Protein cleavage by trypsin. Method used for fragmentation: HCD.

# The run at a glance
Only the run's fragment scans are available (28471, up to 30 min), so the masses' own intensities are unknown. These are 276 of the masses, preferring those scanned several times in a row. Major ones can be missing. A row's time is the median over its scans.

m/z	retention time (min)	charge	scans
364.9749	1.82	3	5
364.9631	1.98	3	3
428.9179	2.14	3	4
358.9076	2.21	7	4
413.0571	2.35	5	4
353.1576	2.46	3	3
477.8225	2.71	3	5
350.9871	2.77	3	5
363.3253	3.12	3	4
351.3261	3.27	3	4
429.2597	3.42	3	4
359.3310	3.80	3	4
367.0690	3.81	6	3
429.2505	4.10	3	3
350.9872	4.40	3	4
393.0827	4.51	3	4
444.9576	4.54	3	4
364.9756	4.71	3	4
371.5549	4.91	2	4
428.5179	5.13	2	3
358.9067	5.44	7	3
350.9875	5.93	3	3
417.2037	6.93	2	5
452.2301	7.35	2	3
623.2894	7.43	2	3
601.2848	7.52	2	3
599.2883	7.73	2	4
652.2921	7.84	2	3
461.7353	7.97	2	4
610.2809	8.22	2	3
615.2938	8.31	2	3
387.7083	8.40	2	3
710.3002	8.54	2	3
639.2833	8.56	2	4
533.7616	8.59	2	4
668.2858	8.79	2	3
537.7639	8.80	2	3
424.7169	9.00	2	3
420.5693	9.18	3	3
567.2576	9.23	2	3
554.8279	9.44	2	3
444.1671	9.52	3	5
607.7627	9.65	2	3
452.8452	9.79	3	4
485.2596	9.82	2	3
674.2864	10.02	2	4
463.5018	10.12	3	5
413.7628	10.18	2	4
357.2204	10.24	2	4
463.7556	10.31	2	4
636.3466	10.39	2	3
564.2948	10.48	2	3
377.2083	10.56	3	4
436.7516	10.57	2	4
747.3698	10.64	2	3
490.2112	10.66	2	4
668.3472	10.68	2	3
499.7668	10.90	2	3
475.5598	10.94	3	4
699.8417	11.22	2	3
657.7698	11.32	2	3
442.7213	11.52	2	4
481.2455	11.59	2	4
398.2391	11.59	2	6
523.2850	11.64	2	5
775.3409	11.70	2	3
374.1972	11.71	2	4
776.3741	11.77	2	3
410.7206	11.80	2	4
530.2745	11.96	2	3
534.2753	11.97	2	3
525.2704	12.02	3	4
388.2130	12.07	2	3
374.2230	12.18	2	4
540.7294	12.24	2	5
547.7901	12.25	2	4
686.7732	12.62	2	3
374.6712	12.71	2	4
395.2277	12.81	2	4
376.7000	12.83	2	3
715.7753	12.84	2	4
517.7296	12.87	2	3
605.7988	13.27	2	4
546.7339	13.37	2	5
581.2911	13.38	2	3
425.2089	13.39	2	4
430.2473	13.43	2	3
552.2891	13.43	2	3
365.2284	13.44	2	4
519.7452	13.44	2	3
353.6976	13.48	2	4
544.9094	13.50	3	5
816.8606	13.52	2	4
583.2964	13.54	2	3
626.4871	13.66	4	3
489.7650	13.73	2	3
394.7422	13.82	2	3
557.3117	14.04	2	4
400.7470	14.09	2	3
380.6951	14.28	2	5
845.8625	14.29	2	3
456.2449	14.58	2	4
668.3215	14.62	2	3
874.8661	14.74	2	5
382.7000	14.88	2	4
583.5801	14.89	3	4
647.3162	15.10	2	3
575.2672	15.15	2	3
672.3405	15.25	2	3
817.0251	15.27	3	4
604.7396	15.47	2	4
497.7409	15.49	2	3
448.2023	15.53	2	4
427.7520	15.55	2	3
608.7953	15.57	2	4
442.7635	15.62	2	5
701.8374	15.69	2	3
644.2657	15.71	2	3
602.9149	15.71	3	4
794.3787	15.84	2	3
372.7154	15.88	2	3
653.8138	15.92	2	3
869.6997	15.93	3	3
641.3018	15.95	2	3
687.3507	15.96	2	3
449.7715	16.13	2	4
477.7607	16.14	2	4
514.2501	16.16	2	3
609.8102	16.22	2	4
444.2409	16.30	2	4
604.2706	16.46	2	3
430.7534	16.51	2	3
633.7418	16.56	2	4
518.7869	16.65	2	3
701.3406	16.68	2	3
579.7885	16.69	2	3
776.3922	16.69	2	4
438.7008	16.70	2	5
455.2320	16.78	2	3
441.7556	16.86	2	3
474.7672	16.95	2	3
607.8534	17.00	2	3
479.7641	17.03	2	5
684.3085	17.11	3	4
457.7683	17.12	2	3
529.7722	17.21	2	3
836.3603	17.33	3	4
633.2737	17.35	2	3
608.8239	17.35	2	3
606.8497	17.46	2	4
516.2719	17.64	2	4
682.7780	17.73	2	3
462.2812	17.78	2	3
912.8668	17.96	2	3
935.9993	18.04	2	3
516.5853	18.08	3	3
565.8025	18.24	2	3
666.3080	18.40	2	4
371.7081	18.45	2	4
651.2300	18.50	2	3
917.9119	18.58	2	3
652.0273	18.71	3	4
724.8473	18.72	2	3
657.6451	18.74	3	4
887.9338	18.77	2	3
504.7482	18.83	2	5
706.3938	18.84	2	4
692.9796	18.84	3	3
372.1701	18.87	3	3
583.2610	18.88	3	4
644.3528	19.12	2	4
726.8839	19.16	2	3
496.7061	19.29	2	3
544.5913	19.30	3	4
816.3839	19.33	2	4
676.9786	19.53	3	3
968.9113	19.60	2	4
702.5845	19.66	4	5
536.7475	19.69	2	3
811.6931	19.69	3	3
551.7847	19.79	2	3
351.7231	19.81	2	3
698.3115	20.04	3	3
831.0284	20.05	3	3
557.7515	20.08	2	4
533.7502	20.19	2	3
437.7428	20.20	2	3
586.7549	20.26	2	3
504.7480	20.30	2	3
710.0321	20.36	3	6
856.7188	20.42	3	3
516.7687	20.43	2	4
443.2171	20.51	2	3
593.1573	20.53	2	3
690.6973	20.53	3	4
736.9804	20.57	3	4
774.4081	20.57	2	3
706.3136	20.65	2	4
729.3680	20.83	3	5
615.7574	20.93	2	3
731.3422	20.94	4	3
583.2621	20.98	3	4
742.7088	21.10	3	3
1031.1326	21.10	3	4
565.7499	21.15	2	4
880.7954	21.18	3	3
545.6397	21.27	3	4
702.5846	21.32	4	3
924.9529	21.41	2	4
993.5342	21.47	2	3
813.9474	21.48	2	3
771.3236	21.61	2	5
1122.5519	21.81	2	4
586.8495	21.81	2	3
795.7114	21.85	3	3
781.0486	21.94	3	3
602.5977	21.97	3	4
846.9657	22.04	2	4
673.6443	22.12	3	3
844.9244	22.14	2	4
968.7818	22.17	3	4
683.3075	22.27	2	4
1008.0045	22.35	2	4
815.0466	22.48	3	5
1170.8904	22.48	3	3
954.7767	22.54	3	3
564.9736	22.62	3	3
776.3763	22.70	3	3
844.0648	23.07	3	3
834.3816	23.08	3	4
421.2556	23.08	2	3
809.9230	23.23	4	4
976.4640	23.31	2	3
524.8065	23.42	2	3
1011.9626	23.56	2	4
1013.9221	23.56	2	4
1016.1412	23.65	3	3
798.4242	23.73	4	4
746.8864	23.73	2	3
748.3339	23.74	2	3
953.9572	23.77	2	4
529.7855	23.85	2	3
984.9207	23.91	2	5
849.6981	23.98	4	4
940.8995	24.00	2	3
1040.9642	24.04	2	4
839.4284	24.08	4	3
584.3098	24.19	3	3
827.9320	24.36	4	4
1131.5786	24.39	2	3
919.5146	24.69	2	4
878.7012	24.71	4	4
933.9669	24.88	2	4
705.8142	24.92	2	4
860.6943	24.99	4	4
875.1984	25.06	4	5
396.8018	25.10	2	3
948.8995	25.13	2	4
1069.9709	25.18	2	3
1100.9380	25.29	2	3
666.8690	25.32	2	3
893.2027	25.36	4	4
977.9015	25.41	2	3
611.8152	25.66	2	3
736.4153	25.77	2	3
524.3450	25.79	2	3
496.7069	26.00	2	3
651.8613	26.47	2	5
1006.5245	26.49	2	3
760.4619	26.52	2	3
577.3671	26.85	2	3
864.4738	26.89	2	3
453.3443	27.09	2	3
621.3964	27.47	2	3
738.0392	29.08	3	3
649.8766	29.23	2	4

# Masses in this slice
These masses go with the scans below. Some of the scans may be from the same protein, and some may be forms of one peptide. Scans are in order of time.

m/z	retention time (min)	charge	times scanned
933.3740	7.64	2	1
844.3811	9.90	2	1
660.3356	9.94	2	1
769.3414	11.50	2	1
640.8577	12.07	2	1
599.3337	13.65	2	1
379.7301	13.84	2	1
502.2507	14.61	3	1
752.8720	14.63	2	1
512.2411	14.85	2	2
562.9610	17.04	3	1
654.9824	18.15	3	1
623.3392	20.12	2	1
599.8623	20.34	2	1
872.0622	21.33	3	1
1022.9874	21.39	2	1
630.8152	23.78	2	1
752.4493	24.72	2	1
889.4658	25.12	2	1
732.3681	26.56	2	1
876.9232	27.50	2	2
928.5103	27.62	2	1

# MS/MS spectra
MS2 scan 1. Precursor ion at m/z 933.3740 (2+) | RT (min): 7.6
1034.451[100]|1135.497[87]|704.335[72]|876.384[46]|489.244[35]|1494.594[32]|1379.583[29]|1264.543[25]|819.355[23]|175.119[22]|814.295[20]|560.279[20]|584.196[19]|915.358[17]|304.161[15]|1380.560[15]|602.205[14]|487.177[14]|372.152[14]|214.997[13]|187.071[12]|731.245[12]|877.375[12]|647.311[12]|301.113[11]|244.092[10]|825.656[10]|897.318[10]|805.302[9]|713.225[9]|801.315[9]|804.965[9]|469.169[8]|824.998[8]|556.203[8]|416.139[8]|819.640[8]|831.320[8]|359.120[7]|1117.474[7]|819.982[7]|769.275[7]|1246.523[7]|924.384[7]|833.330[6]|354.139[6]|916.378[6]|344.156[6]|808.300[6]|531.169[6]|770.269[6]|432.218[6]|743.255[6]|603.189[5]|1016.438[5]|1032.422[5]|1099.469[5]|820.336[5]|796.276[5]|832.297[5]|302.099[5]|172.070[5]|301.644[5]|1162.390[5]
Peptide: AGGGEDDETTGGDGSAGQER
How sure: high
Other contenders: none found
Ion assignments: 172.070 int. GGG; 175.119 y1; 187.071 int. GE; 244.092 int. GGE; 301.113 int. GGGE; 302.099 int. GED; 304.161 y2; 344.156 a5; 354.139 b5-18; 359.120 int. GGED; 372.152 b5; 432.218 y3; 469.169 b6-18; 487.177 b6; 489.244 y4; 560.279 y5; 584.196 b7-18; 602.205 b7; 647.311 y6; 704.335 y7; 731.245 b8; 819.355 y8; 832.297 b9; 876.384 y9; 916.378 y10-17; 1016.438 y11-18; 1034.451 y11; 1135.497 y12; 1246.523 y13-18; 1264.543 y13; 1494.594 y15

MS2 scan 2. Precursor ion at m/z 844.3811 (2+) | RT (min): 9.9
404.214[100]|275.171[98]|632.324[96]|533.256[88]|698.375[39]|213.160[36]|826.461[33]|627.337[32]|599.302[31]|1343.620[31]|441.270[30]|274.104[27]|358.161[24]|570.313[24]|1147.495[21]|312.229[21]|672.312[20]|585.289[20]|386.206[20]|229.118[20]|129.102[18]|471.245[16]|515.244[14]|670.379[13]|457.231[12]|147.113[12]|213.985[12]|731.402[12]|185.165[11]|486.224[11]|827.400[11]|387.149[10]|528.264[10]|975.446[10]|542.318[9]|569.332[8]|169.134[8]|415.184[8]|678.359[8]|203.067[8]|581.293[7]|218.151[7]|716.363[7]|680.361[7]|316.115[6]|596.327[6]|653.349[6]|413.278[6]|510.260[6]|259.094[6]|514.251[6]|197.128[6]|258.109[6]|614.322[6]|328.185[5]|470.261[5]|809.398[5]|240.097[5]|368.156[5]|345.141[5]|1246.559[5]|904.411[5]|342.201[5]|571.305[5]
Peptide: SDAAPVGDASDRPATSNG
How sure: fairly high
Other contenders: none found
Ion assignments: 203.067 b2; 274.104 b3; 345.141 b4; 672.312 y14^2; 904.411 y9; 975.446 y10; 1147.495 y12; 1246.559 y13; 1343.620 y14

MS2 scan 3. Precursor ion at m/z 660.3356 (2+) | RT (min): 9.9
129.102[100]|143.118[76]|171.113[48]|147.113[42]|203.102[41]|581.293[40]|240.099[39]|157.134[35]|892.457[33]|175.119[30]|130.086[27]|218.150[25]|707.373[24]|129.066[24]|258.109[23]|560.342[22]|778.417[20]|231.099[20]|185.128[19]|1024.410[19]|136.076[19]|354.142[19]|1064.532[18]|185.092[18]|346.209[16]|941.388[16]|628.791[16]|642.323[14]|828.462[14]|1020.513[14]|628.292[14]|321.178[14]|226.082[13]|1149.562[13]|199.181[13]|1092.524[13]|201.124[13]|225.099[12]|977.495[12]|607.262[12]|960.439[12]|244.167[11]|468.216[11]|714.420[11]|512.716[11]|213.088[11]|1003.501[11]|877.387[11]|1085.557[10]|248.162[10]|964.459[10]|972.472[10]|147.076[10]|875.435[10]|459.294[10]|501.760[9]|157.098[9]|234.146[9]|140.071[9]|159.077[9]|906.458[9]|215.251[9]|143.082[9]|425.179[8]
Peptide: AVEQNAM[Oxidation]TLQAK
How sure: high
Other contenders: none found
Ion assignments: 129.102 y1-18; 130.086 y1-17; 143.118 a2; 147.113 y1; 171.113 b2; 201.124 y2-17; 218.150 y2; 346.209 y3; 459.294 y4; 501.760 y9-18^2; 560.342 y5; 707.373 y6; 714.420 y7-64; 778.417 y7; 828.462 y8-64; 875.435 y8-17; 892.457 y8; 1003.501 y9-17; 1020.513 y9; 1085.557 y10-64; 1149.562 y10

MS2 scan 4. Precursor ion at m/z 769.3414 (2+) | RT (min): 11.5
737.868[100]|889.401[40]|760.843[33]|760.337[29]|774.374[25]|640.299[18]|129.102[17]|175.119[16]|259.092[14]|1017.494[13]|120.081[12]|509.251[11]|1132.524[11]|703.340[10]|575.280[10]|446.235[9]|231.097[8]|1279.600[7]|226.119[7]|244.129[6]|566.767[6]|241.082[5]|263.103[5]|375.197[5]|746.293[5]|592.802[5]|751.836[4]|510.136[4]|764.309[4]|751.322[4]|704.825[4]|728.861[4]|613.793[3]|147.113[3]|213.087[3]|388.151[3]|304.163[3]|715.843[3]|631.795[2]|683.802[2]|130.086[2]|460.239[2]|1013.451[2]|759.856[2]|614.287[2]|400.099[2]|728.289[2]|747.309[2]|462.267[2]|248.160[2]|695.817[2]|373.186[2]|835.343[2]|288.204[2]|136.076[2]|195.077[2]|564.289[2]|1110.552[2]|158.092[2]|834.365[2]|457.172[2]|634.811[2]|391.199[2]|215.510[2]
Peptide: EEFDKDAQEAAER
How sure: high
Other contenders: none found
Ion assignments: 120.081 imm. F; 158.092 y1-17; 175.119 y1; 231.097 a2; 241.082 b2-18; 244.129 int. DK; 259.092 b2; 263.103 int. FD; 304.163 y2; 375.197 y3; 388.151 b3-18; 391.199 int. FDK; 446.235 y4; 509.251 y9^2; 566.767 y10^2; 575.280 y5; 640.299 y11^2; 695.817 y12-18^2; 703.340 y6; 704.825 y12^2; 746.293 b6-18; 760.337 precursor-18^2; 760.843 precursor-18^2 isotope; 764.309 b6; 774.374 y7; 835.343 b7; 889.401 y8; 1017.494 y9; 1132.524 y10; 1279.600 y11

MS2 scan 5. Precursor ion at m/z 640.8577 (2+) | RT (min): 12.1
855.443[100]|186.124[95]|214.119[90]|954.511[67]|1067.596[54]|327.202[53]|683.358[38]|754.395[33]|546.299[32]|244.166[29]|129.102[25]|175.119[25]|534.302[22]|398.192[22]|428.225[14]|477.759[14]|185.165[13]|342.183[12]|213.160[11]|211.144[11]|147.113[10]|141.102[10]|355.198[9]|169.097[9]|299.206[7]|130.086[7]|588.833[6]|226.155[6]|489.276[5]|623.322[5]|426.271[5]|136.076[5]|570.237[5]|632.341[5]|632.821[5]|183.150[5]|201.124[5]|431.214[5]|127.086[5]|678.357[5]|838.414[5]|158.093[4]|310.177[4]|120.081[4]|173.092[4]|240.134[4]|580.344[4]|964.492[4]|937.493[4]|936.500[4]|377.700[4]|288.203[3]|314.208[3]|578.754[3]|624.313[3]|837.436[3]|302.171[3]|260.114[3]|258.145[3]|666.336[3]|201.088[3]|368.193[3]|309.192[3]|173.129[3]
Peptide: NVLVTAHGNSLR
How sure: high
Other contenders: none found
Ion assignments: 158.093 y1-17; 173.092 int. TA; 173.129 int. VT-28; 175.119 y1; 185.165 int. VL-28; 186.124 a2; 201.124 int. VT; 213.160 int. VL; 214.119 b2; 288.203 y2; 299.206 a3; 309.192 b3-18; 310.177 b3-17; 314.208 int. LVT; 327.202 b3; 342.183 y6^2; 377.700 y7^2; 426.271 b4; 428.225 y8^2; 477.759 y9^2; 489.276 y4; 534.302 y10^2; 546.299 y5; 580.344 b6-18; 632.341 precursor-17^2; 666.336 y6-17; 683.358 y6; 754.395 y7; 837.436 y8-18; 838.414 y8-17; 855.443 y8; 936.500 y9-18; 937.493 y9-17; 954.511 y9; 1067.596 y10

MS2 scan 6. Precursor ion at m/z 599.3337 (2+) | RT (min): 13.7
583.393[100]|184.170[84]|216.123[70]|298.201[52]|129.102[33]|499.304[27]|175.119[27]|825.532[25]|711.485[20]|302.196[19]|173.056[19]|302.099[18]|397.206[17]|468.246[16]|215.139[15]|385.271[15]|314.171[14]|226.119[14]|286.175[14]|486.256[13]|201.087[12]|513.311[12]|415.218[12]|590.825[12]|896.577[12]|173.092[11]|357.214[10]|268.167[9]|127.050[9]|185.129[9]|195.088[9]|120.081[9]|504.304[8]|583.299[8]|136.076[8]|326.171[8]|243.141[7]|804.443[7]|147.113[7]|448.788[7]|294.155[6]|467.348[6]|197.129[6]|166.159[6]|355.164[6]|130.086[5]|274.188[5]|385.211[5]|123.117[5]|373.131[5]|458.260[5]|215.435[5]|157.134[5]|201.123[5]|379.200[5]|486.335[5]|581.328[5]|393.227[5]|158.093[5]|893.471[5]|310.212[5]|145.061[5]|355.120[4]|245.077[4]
Peptide: GDEANKPLVVR
How sure: high
Other contenders: none found
Ion assignments: 145.061 a2; 158.093 y1-17; 173.056 b2; 175.119 y1; 274.188 y2; 302.099 b3; 310.212 int. PLV; 448.788 y8^2; 504.304 y9-18^2; 513.311 y9^2; 583.393 y5; 590.825 precursor-17^2; 711.485 y6; 825.532 y7; 896.577 y8

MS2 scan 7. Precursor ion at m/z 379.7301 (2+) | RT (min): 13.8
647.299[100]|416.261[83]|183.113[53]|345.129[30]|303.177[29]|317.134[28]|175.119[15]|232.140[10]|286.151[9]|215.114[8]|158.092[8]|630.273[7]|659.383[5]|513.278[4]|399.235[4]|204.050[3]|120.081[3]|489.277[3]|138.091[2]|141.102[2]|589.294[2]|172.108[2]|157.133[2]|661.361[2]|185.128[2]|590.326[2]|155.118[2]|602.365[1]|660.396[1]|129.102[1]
Peptide: VGINSIR
How sure: low
Other contenders: VGINSLR - low
I/L variants: identical fragment masses.
Ion assignments (first sequence): 129.102 a2; 158.092 y1-17; 175.119 y1; 489.277 y4; 602.365 y5; 659.383 y6

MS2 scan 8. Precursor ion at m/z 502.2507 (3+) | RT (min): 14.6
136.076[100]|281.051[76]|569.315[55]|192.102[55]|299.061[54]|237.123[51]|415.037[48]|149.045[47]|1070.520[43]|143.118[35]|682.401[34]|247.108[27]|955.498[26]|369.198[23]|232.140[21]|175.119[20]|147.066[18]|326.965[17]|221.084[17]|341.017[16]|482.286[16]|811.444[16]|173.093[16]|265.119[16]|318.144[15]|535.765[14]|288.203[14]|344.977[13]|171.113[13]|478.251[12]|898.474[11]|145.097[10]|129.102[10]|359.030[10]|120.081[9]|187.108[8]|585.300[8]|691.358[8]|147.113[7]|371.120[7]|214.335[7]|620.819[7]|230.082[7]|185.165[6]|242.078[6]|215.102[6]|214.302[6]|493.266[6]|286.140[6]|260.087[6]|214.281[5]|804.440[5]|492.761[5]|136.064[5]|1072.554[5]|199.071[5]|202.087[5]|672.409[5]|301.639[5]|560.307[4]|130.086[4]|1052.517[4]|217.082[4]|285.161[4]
Peptide: YTAVDGSELSLHGR
How sure: high
Other contenders: none found
Ion assignments: 136.076 imm. Y; 143.118 int. AV-28; 145.097 int. TA-28; 171.113 int. AV; 173.093 int. TA; 175.119 y1; 187.108 int. VD-28; 199.071 int. SE-18; 215.102 int. VD; 217.082 int. SE; 232.140 y2; 237.123 a2; 242.078 int. DGS-18; 247.108 b2-18; 260.087 int. DGS; 265.119 b2; 285.161 y5^2; 286.140 int. AVD; 318.144 b3-18; 369.198 y3; 478.251 y9^2; 482.286 y4; 535.765 y10^2; 569.315 y5; 585.300 y11^2; 620.819 y12^2; 682.401 y6; 811.444 y7; 898.474 y8; 955.498 y9; 1052.517 y10-18; 1070.520 y10

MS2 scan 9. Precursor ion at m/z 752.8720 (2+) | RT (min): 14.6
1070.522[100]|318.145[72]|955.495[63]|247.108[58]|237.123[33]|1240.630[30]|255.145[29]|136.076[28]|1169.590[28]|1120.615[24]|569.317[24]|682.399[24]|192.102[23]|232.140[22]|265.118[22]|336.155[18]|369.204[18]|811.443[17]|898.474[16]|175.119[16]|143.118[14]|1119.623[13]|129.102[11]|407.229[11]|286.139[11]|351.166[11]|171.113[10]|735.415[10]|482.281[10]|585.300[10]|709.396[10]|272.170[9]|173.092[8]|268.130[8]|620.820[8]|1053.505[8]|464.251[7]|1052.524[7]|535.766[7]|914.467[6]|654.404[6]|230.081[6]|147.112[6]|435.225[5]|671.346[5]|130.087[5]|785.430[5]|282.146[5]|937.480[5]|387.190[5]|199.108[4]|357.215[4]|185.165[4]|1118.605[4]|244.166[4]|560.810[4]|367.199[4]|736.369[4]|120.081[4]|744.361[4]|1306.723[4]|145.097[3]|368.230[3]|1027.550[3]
Same neutral mass as scan 8, in a different charge state and at about the same time. The peaks in common include scan 8's y6, y7, y8, y9, y10, y10^2, y11^2 and y12^2.
Peptide: YTAVDGSELSLHGR
How sure: high
Other contenders: none found
Ion assignments: 136.076 imm. Y; 143.118 int. AV-28; 145.097 int. TA-28; 171.113 int. AV; 173.092 int. TA; 175.119 y1; 232.140 y2; 237.123 a2; 247.108 b2-18; 265.118 b2; 286.139 int. AVD; 318.145 b3-18; 336.155 b3; 387.190 int. TAVD; 407.229 a4; 435.225 b4; 482.281 y4; 535.766 y10^2; 569.317 y5; 585.300 y11^2; 620.820 y12^2; 671.346 y13^2; 682.399 y6; 744.361 precursor-17^2; 811.443 y7; 898.474 y8; 937.480 y9-18; 955.495 y9; 1053.505 y10-17; 1070.522 y10; 1169.590 y11; 1240.630 y12

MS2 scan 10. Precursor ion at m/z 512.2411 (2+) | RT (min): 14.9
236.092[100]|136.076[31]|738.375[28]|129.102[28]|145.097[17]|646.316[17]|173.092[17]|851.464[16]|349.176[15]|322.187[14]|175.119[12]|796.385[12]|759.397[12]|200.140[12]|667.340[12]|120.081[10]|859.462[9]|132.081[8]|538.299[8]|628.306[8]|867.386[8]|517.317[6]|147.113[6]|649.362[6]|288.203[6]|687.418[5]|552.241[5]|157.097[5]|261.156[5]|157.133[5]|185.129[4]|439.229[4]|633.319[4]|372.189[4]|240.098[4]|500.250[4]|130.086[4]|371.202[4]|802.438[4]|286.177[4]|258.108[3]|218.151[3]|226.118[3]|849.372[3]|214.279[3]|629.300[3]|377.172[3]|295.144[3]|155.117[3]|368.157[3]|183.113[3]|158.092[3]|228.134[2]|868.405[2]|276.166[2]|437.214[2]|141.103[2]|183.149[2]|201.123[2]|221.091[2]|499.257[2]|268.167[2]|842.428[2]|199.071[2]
Peptide: GVESVDDFR
How sure: high
Other contenders: none found
Ion assignments: 120.081 imm. F; 129.102 a2; 157.097 b2; 158.092 y1-17; 175.119 y1; 322.187 y2; 437.214 y3; 552.241 y4; 867.386 y7

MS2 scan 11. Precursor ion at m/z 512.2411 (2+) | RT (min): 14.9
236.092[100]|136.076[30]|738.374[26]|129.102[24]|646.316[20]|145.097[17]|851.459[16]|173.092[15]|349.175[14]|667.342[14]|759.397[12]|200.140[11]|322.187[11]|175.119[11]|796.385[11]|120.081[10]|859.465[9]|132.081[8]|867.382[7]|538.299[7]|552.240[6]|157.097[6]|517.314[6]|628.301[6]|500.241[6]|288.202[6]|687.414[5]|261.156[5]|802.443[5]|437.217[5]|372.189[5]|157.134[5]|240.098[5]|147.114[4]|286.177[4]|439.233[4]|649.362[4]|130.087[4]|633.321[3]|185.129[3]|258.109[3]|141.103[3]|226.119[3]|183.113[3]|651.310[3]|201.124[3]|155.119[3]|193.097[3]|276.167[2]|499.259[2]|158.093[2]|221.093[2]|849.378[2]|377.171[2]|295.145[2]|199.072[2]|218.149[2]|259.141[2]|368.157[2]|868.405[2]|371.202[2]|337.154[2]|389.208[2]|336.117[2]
Same precursor as scan 10 and at about the same time. The peaks in common include scan 10's b2, y1, y2, y3, y4 and y7.
Peptide: GVESVDDFR
How sure: high
Other contenders: none found
Ion assignments: 120.081 imm. F; 129.102 a2; 157.097 b2; 158.093 y1-17; 175.119 y1; 322.187 y2; 437.217 y3; 552.240 y4; 651.310 y5; 867.382 y7

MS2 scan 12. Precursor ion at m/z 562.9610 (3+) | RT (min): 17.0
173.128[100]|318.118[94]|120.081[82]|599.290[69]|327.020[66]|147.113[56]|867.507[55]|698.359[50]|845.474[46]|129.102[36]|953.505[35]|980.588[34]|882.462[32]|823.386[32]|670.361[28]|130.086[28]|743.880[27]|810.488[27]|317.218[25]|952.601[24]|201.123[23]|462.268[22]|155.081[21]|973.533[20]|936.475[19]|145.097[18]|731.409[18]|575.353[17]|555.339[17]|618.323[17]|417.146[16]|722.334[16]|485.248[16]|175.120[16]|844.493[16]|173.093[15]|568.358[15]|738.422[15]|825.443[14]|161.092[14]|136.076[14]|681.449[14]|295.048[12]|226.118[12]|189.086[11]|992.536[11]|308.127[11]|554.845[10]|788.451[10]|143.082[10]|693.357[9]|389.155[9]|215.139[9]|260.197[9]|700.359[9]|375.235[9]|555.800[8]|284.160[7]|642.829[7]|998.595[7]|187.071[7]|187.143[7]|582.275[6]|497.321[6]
Peptide: TVTTSSHELINEISR
How sure: high
Other contenders: none found
Ion assignments: 173.128 a2; 175.120 y1; 201.123 b2; 284.160 b3-18; 375.235 y3; 555.800 y9^2; 618.323 y5; 642.829 y11^2; 693.357 y12^2; 731.409 y6; 743.880 y13^2; 844.493 y7; 973.533 y8

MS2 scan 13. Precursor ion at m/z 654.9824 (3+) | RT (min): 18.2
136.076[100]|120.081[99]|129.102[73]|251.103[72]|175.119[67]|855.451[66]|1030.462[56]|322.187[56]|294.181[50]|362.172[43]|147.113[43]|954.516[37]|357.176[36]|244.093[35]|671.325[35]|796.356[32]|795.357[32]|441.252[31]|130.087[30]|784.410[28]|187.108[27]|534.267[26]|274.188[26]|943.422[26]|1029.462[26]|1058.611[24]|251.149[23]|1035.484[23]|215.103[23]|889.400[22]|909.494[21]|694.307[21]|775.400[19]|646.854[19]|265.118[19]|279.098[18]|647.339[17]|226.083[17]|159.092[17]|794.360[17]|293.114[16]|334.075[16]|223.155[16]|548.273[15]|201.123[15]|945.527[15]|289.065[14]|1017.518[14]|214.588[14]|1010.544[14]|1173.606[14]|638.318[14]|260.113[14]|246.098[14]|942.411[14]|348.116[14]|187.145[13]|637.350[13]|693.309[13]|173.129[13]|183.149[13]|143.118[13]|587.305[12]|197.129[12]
Peptide: VSSNSWEYTGDGHALALR
How sure: fairly high
Other contenders: none found
Ion assignments: 136.076 imm. Y; 159.092 imm. W; 175.119 y1; 187.108 b2; 587.305 y11^2; 909.494 y9; 1010.544 y10; 1173.606 y11

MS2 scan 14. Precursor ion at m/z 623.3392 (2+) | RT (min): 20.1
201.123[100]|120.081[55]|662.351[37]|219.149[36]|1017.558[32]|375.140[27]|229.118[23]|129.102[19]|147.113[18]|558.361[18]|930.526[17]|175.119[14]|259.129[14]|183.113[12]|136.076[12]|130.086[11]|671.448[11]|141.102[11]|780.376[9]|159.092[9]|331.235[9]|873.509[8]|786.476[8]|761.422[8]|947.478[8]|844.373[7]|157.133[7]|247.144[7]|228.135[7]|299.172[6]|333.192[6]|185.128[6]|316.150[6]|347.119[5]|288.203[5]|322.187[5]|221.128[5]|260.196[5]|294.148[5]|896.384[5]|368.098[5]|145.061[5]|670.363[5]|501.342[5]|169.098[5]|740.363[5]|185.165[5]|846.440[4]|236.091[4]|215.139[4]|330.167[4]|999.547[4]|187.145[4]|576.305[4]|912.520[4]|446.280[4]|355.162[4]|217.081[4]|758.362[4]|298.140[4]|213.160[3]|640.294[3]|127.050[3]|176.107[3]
Peptide: DLSGSDLGGIAIK
How sure: high
Other contenders: none found
Ion assignments: 127.050 int. SG-18; 129.102 y1-18; 130.086 y1-17; 145.061 int. SG; 147.113 y1; 157.133 int. IA-28; 185.128 int. IA; 201.123 a2; 228.135 int. LGG; 229.118 b2; 260.196 y2; 298.140 b3-18; 299.172 int. GGIA; 316.150 b3; 331.235 y3; 347.119 int. SGSD; 355.162 b4-18; 501.342 y5; 558.361 y6; 671.448 y7; 786.476 y8; 873.509 y9; 912.520 y10-18; 930.526 y10; 999.547 y11-18; 1017.558 y11

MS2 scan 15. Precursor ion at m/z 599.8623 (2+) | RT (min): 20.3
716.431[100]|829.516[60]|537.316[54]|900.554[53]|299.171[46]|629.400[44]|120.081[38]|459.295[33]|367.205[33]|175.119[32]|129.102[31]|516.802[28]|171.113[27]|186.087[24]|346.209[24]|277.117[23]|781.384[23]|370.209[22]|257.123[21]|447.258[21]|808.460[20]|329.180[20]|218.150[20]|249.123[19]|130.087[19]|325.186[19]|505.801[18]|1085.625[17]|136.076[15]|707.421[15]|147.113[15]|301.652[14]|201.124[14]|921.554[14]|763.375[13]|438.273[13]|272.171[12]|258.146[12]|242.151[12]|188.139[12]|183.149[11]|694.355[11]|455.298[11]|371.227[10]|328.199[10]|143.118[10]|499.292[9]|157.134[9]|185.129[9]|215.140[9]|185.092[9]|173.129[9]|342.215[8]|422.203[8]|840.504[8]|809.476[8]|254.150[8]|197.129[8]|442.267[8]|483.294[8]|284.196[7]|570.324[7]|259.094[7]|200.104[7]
Peptide: LGQALSGILQAK
How sure: high
Other contenders: none found
Ion assignments: 129.102 y1-18; 130.087 y1-17; 143.118 a2; 147.113 y1; 157.134 int. AL-28; 171.113 b2; 185.129 int. AL; 186.087 int. GQ; 200.104 int. QA; 201.124 y2-17; 218.150 y2; 242.151 int. LQ; 257.123 int. GQA; 258.146 int. LSG; 284.196 int. GIL; 299.171 b3; 328.199 y3-18; 329.180 y3-17; 342.215 a4; 346.209 y3; 370.209 b4; 371.227 int. LSGI; 442.267 y4-17; 455.298 a5; 459.295 y4; 483.294 b5; 505.801 y10-18^2; 570.324 b6; 629.400 y6; 716.431 y7; 829.516 y8; 900.554 y9; 1085.625 y11

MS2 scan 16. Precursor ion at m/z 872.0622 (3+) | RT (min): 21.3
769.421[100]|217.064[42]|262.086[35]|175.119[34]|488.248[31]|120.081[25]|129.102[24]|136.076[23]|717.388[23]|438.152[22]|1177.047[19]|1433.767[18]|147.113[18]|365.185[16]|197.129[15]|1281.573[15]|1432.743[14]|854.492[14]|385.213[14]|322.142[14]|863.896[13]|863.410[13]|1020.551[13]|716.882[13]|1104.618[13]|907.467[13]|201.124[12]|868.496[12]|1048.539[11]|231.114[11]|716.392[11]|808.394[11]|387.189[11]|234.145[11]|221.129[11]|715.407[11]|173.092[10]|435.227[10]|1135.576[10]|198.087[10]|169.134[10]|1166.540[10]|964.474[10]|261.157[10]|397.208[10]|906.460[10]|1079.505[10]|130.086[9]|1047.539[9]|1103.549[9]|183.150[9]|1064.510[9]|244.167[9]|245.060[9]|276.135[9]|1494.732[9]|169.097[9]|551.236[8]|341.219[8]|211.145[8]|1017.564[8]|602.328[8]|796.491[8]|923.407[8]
Peptide: M[Oxidation]NPESGEGQHWDSFQVPALPTDR
How sure: low
Other contenders: none found
Ion assignments: 120.081 imm. F; 175.119 y1; 198.087 b2-64; 245.060 b2-17; 262.086 b2; 385.213 y7^2; 488.248 y4; 769.421 y7; 868.496 y8; 1177.047 y21^2

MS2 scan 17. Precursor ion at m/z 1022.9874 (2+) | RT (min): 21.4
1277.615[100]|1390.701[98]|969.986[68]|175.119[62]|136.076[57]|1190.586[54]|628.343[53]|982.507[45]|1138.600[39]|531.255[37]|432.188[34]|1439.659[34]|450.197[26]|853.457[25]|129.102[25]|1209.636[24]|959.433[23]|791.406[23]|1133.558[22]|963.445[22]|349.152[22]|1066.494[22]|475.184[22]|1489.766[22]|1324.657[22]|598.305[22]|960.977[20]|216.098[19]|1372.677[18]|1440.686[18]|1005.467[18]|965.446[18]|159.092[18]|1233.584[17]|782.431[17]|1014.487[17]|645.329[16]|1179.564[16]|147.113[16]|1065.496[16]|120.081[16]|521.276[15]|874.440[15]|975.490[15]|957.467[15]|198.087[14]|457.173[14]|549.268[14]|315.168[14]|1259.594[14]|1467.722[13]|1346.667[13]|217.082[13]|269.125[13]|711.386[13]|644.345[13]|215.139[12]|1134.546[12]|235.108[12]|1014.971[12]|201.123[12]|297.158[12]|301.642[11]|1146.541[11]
Peptide: EFDTLDDAGVEAALANTHR
How sure: high
Other contenders: none found
Ion assignments: 120.081 imm. F; 175.119 y1; 475.184 b4-18; 598.305 y5; 711.386 y6; 782.431 y7; 853.457 y8; 982.507 y9; 1014.487 precursor-17^2; 1138.600 y11; 1209.636 y12; 1324.657 y13; 1439.659 y14

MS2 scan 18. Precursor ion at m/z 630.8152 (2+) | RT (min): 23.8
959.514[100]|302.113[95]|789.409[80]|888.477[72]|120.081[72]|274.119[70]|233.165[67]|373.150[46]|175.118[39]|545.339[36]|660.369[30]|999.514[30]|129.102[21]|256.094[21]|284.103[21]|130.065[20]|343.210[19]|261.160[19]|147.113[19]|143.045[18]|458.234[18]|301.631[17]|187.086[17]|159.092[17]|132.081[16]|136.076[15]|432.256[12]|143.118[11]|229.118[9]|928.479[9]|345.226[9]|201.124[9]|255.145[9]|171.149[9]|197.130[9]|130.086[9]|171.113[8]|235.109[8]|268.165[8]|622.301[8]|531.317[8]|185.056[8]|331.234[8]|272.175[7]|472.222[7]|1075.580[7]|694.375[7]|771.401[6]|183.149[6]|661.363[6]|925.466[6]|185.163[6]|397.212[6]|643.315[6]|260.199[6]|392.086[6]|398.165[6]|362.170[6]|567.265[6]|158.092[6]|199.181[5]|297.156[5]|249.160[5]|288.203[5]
Peptide: DWAVEDLSGLR
How sure: high
Other contenders: none found
Ion assignments: 143.118 int. AV-28; 158.092 y1-17; 159.092 imm. W; 171.113 int. AV; 175.118 y1; 201.124 int. LS; 229.118 int. VE; 274.119 a2; 284.103 b2-18; 288.203 y2; 302.113 b2; 345.226 y3; 373.150 b3; 432.256 y4; 472.222 b4; 545.339 y5; 622.301 precursor-17^2; 660.369 y6; 771.401 y7-18; 789.409 y7; 888.477 y8; 959.514 y9

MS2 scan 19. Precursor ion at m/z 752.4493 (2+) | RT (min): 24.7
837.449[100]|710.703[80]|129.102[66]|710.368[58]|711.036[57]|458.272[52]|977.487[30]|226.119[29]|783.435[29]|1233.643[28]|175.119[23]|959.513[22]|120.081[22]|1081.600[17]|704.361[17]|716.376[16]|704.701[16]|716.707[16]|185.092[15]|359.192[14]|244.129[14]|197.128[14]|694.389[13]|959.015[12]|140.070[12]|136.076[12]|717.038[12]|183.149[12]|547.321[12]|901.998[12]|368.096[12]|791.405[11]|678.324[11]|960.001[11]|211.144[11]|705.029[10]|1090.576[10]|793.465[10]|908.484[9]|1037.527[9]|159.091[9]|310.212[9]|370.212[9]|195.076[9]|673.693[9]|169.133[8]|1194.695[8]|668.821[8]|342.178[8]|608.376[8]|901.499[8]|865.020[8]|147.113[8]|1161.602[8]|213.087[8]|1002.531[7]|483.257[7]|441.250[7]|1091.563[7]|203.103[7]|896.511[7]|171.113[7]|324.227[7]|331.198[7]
Peptide: VPLLGQIPLDPSVR
How sure: high
Other contenders: none found
Ion assignments: 169.133 a2; 175.119 y1; 197.128 b2; 310.212 b3; 441.250 y4-17; 458.272 y4; 608.376 b6; 783.435 y7; 896.511 y8; 1081.600 y10

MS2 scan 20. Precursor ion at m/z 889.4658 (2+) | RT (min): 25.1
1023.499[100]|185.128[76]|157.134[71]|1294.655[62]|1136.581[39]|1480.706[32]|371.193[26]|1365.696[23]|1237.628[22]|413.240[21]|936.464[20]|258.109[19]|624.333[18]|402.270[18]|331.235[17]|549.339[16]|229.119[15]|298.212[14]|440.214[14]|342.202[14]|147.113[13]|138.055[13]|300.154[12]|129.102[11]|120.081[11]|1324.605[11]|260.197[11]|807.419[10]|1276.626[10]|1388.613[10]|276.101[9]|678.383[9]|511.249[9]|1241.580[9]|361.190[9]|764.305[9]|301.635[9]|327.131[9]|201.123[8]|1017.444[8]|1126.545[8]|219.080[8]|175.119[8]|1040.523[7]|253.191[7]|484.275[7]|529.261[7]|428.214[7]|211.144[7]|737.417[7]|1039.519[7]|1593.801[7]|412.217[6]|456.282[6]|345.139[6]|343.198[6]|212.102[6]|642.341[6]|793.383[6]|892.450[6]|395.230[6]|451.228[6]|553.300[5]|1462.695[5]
Peptide: ALLDAGTISEEEFAALK
How sure: high
Other contenders: none found
Ion assignments: 120.081 imm. F; 129.102 y1-18; 147.113 y1; 157.134 a2; 185.128 b2; 201.123 int. IS; 229.119 int. LD; 260.197 y2; 298.212 b3; 300.154 int. LDA; 331.235 y3; 342.202 int. LLD; 343.198 int. AGTI; 345.139 int. DAGT; 395.230 b4-18; 402.270 y4; 413.240 b4; 456.282 a5; 484.275 b5; 549.339 y5; 624.333 b7-18; 642.341 b7; 678.383 y6; 737.417 b8-18; 807.419 y7; 936.464 y8; 1023.499 y9; 1136.581 y10; 1237.628 y11; 1294.655 y12; 1365.696 y13; 1462.695 y14-18; 1480.706 y14; 1593.801 y15

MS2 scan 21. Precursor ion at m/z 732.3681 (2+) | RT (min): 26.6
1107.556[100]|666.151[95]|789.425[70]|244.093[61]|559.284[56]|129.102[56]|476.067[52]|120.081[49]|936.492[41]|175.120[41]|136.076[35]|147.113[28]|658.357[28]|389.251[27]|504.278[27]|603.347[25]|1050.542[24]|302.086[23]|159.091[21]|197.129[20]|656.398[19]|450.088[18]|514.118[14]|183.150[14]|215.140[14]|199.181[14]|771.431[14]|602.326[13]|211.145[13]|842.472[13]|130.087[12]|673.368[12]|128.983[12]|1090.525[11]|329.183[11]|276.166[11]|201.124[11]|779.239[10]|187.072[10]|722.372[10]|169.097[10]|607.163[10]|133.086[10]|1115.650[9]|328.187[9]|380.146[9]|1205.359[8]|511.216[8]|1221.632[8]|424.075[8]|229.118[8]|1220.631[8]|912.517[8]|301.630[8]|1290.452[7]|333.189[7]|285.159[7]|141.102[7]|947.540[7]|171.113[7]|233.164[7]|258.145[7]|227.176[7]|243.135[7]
Peptide: GGEIGNFWVDLTR
How sure: high
Other contenders: none found
Ion assignments: 120.081 imm. F; 159.091 imm. W; 175.120 y1; 244.093 b3; 276.166 y2; 328.187 int. VDL; 389.251 y3; 504.278 y4; 511.216 b6-17; 603.347 y5; 789.425 y6; 936.492 y7; 1050.542 y8; 1090.525 y9-17; 1107.556 y9; 1220.631 y10; 1221.632 y10 isotope

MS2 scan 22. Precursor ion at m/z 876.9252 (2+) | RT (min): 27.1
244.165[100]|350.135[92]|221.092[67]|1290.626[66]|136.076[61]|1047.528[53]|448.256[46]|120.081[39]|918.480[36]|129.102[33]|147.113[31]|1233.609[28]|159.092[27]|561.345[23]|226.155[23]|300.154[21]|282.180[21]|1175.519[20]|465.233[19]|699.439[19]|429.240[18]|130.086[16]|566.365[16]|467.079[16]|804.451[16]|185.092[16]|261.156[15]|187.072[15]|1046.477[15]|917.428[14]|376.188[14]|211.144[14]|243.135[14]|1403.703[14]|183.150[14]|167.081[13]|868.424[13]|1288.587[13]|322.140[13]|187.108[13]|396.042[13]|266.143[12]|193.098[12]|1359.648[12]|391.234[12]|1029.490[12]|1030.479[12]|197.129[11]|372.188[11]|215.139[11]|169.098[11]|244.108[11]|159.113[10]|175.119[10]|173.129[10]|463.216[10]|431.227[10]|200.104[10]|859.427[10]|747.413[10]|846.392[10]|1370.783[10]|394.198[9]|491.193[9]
Peptide: YGELGWENGWLGFPK
How sure: high
Other contenders: none found
Ion assignments: 120.081 imm. F; 129.102 y1-18; 130.086 y1-17; 136.076 imm. Y; 147.113 y1; 159.092 imm. W; 187.072 int. GE; 193.098 a2; 215.139 int. EL-28; 221.092 b2; 226.155 y2-18; 243.135 int. EL; 244.108 int. GW; 244.165 y2; 300.154 int. GEL; 322.140 a3; 350.135 b3; 391.234 y3; 431.227 y4-17; 448.256 y4; 463.216 b4; 561.345 y5; 747.413 y6; 804.451 y7; 918.480 y8; 1047.528 y9; 1233.609 y10; 1290.626 y11; 1403.703 y12

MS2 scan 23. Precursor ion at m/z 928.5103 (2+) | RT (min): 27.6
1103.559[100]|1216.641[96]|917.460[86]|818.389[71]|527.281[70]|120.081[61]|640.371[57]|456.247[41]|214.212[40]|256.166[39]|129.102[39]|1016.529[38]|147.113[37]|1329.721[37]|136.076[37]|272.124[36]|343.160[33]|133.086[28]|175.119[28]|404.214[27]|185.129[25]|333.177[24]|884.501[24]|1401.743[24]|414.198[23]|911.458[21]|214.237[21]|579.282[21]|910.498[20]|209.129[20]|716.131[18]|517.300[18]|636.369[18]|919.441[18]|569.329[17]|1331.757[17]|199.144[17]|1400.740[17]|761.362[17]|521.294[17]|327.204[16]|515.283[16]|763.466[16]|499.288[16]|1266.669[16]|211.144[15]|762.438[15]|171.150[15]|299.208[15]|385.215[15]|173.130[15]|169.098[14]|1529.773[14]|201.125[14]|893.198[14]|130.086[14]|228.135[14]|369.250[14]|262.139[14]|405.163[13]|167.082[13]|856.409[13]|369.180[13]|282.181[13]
Peptide: LAAAEAILSVVGDELAADK
How sure: fairly high
Other contenders: none found
Ion assignments: 129.102 y1-18; 130.086 y1-17; 147.113 y1; 171.150 int. VV-28; 173.130 int. LS-28; 185.129 b2; 199.144 int. VV; 201.125 int. LS; 256.166 b3; 262.139 y2; 272.124 int. AAE; 299.208 a4; 327.204 b4; 333.177 y3; 343.160 int. AAAE; 404.214 y4; 456.247 b5; 499.288 y5-18; 517.300 y5; 527.281 b6; 640.371 b7; 761.362 y7; 818.389 y8; 917.460 y9; 1016.529 y10; 1103.559 y11; 1216.641 y12; 1329.721 y13

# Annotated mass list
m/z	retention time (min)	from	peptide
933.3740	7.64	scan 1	AGGGEDDETTGGDGSAGQER
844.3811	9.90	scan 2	SDAAPVGDASDRPATSNG
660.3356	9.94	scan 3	AVEQNAM[Oxidation]TLQAK
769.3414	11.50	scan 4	EEFDKDAQEAAER
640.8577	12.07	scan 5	NVLVTAHGNSLR
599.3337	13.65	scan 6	GDEANKPLVVR
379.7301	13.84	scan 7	VGINSIR (I or L uncertain)
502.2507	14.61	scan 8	YTAVDGSELSLHGR
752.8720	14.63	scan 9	YTAVDGSELSLHGR
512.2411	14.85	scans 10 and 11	GVESVDDFR
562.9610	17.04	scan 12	TVTTSSHELINEISR
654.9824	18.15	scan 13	VSSNSWEYTGDGHALALR
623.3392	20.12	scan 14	DLSGSDLGGIAIK
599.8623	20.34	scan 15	LGQALSGILQAK
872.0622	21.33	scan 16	M[Oxidation]NPESGEGQHWDSFQVPALPTDR (uncertain)
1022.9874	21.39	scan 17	EFDTLDDAGVEAALANTHR
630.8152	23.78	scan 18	DWAVEDLSGLR
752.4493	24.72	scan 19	VPLLGQIPLDPSVR
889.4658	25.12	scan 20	ALLDAGTISEEEFAALK
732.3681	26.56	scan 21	GGEIGNFWVDLTR
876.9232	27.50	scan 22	YGELGWENGWLGFPK
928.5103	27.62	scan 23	LAAAEAILSVVGDELAADK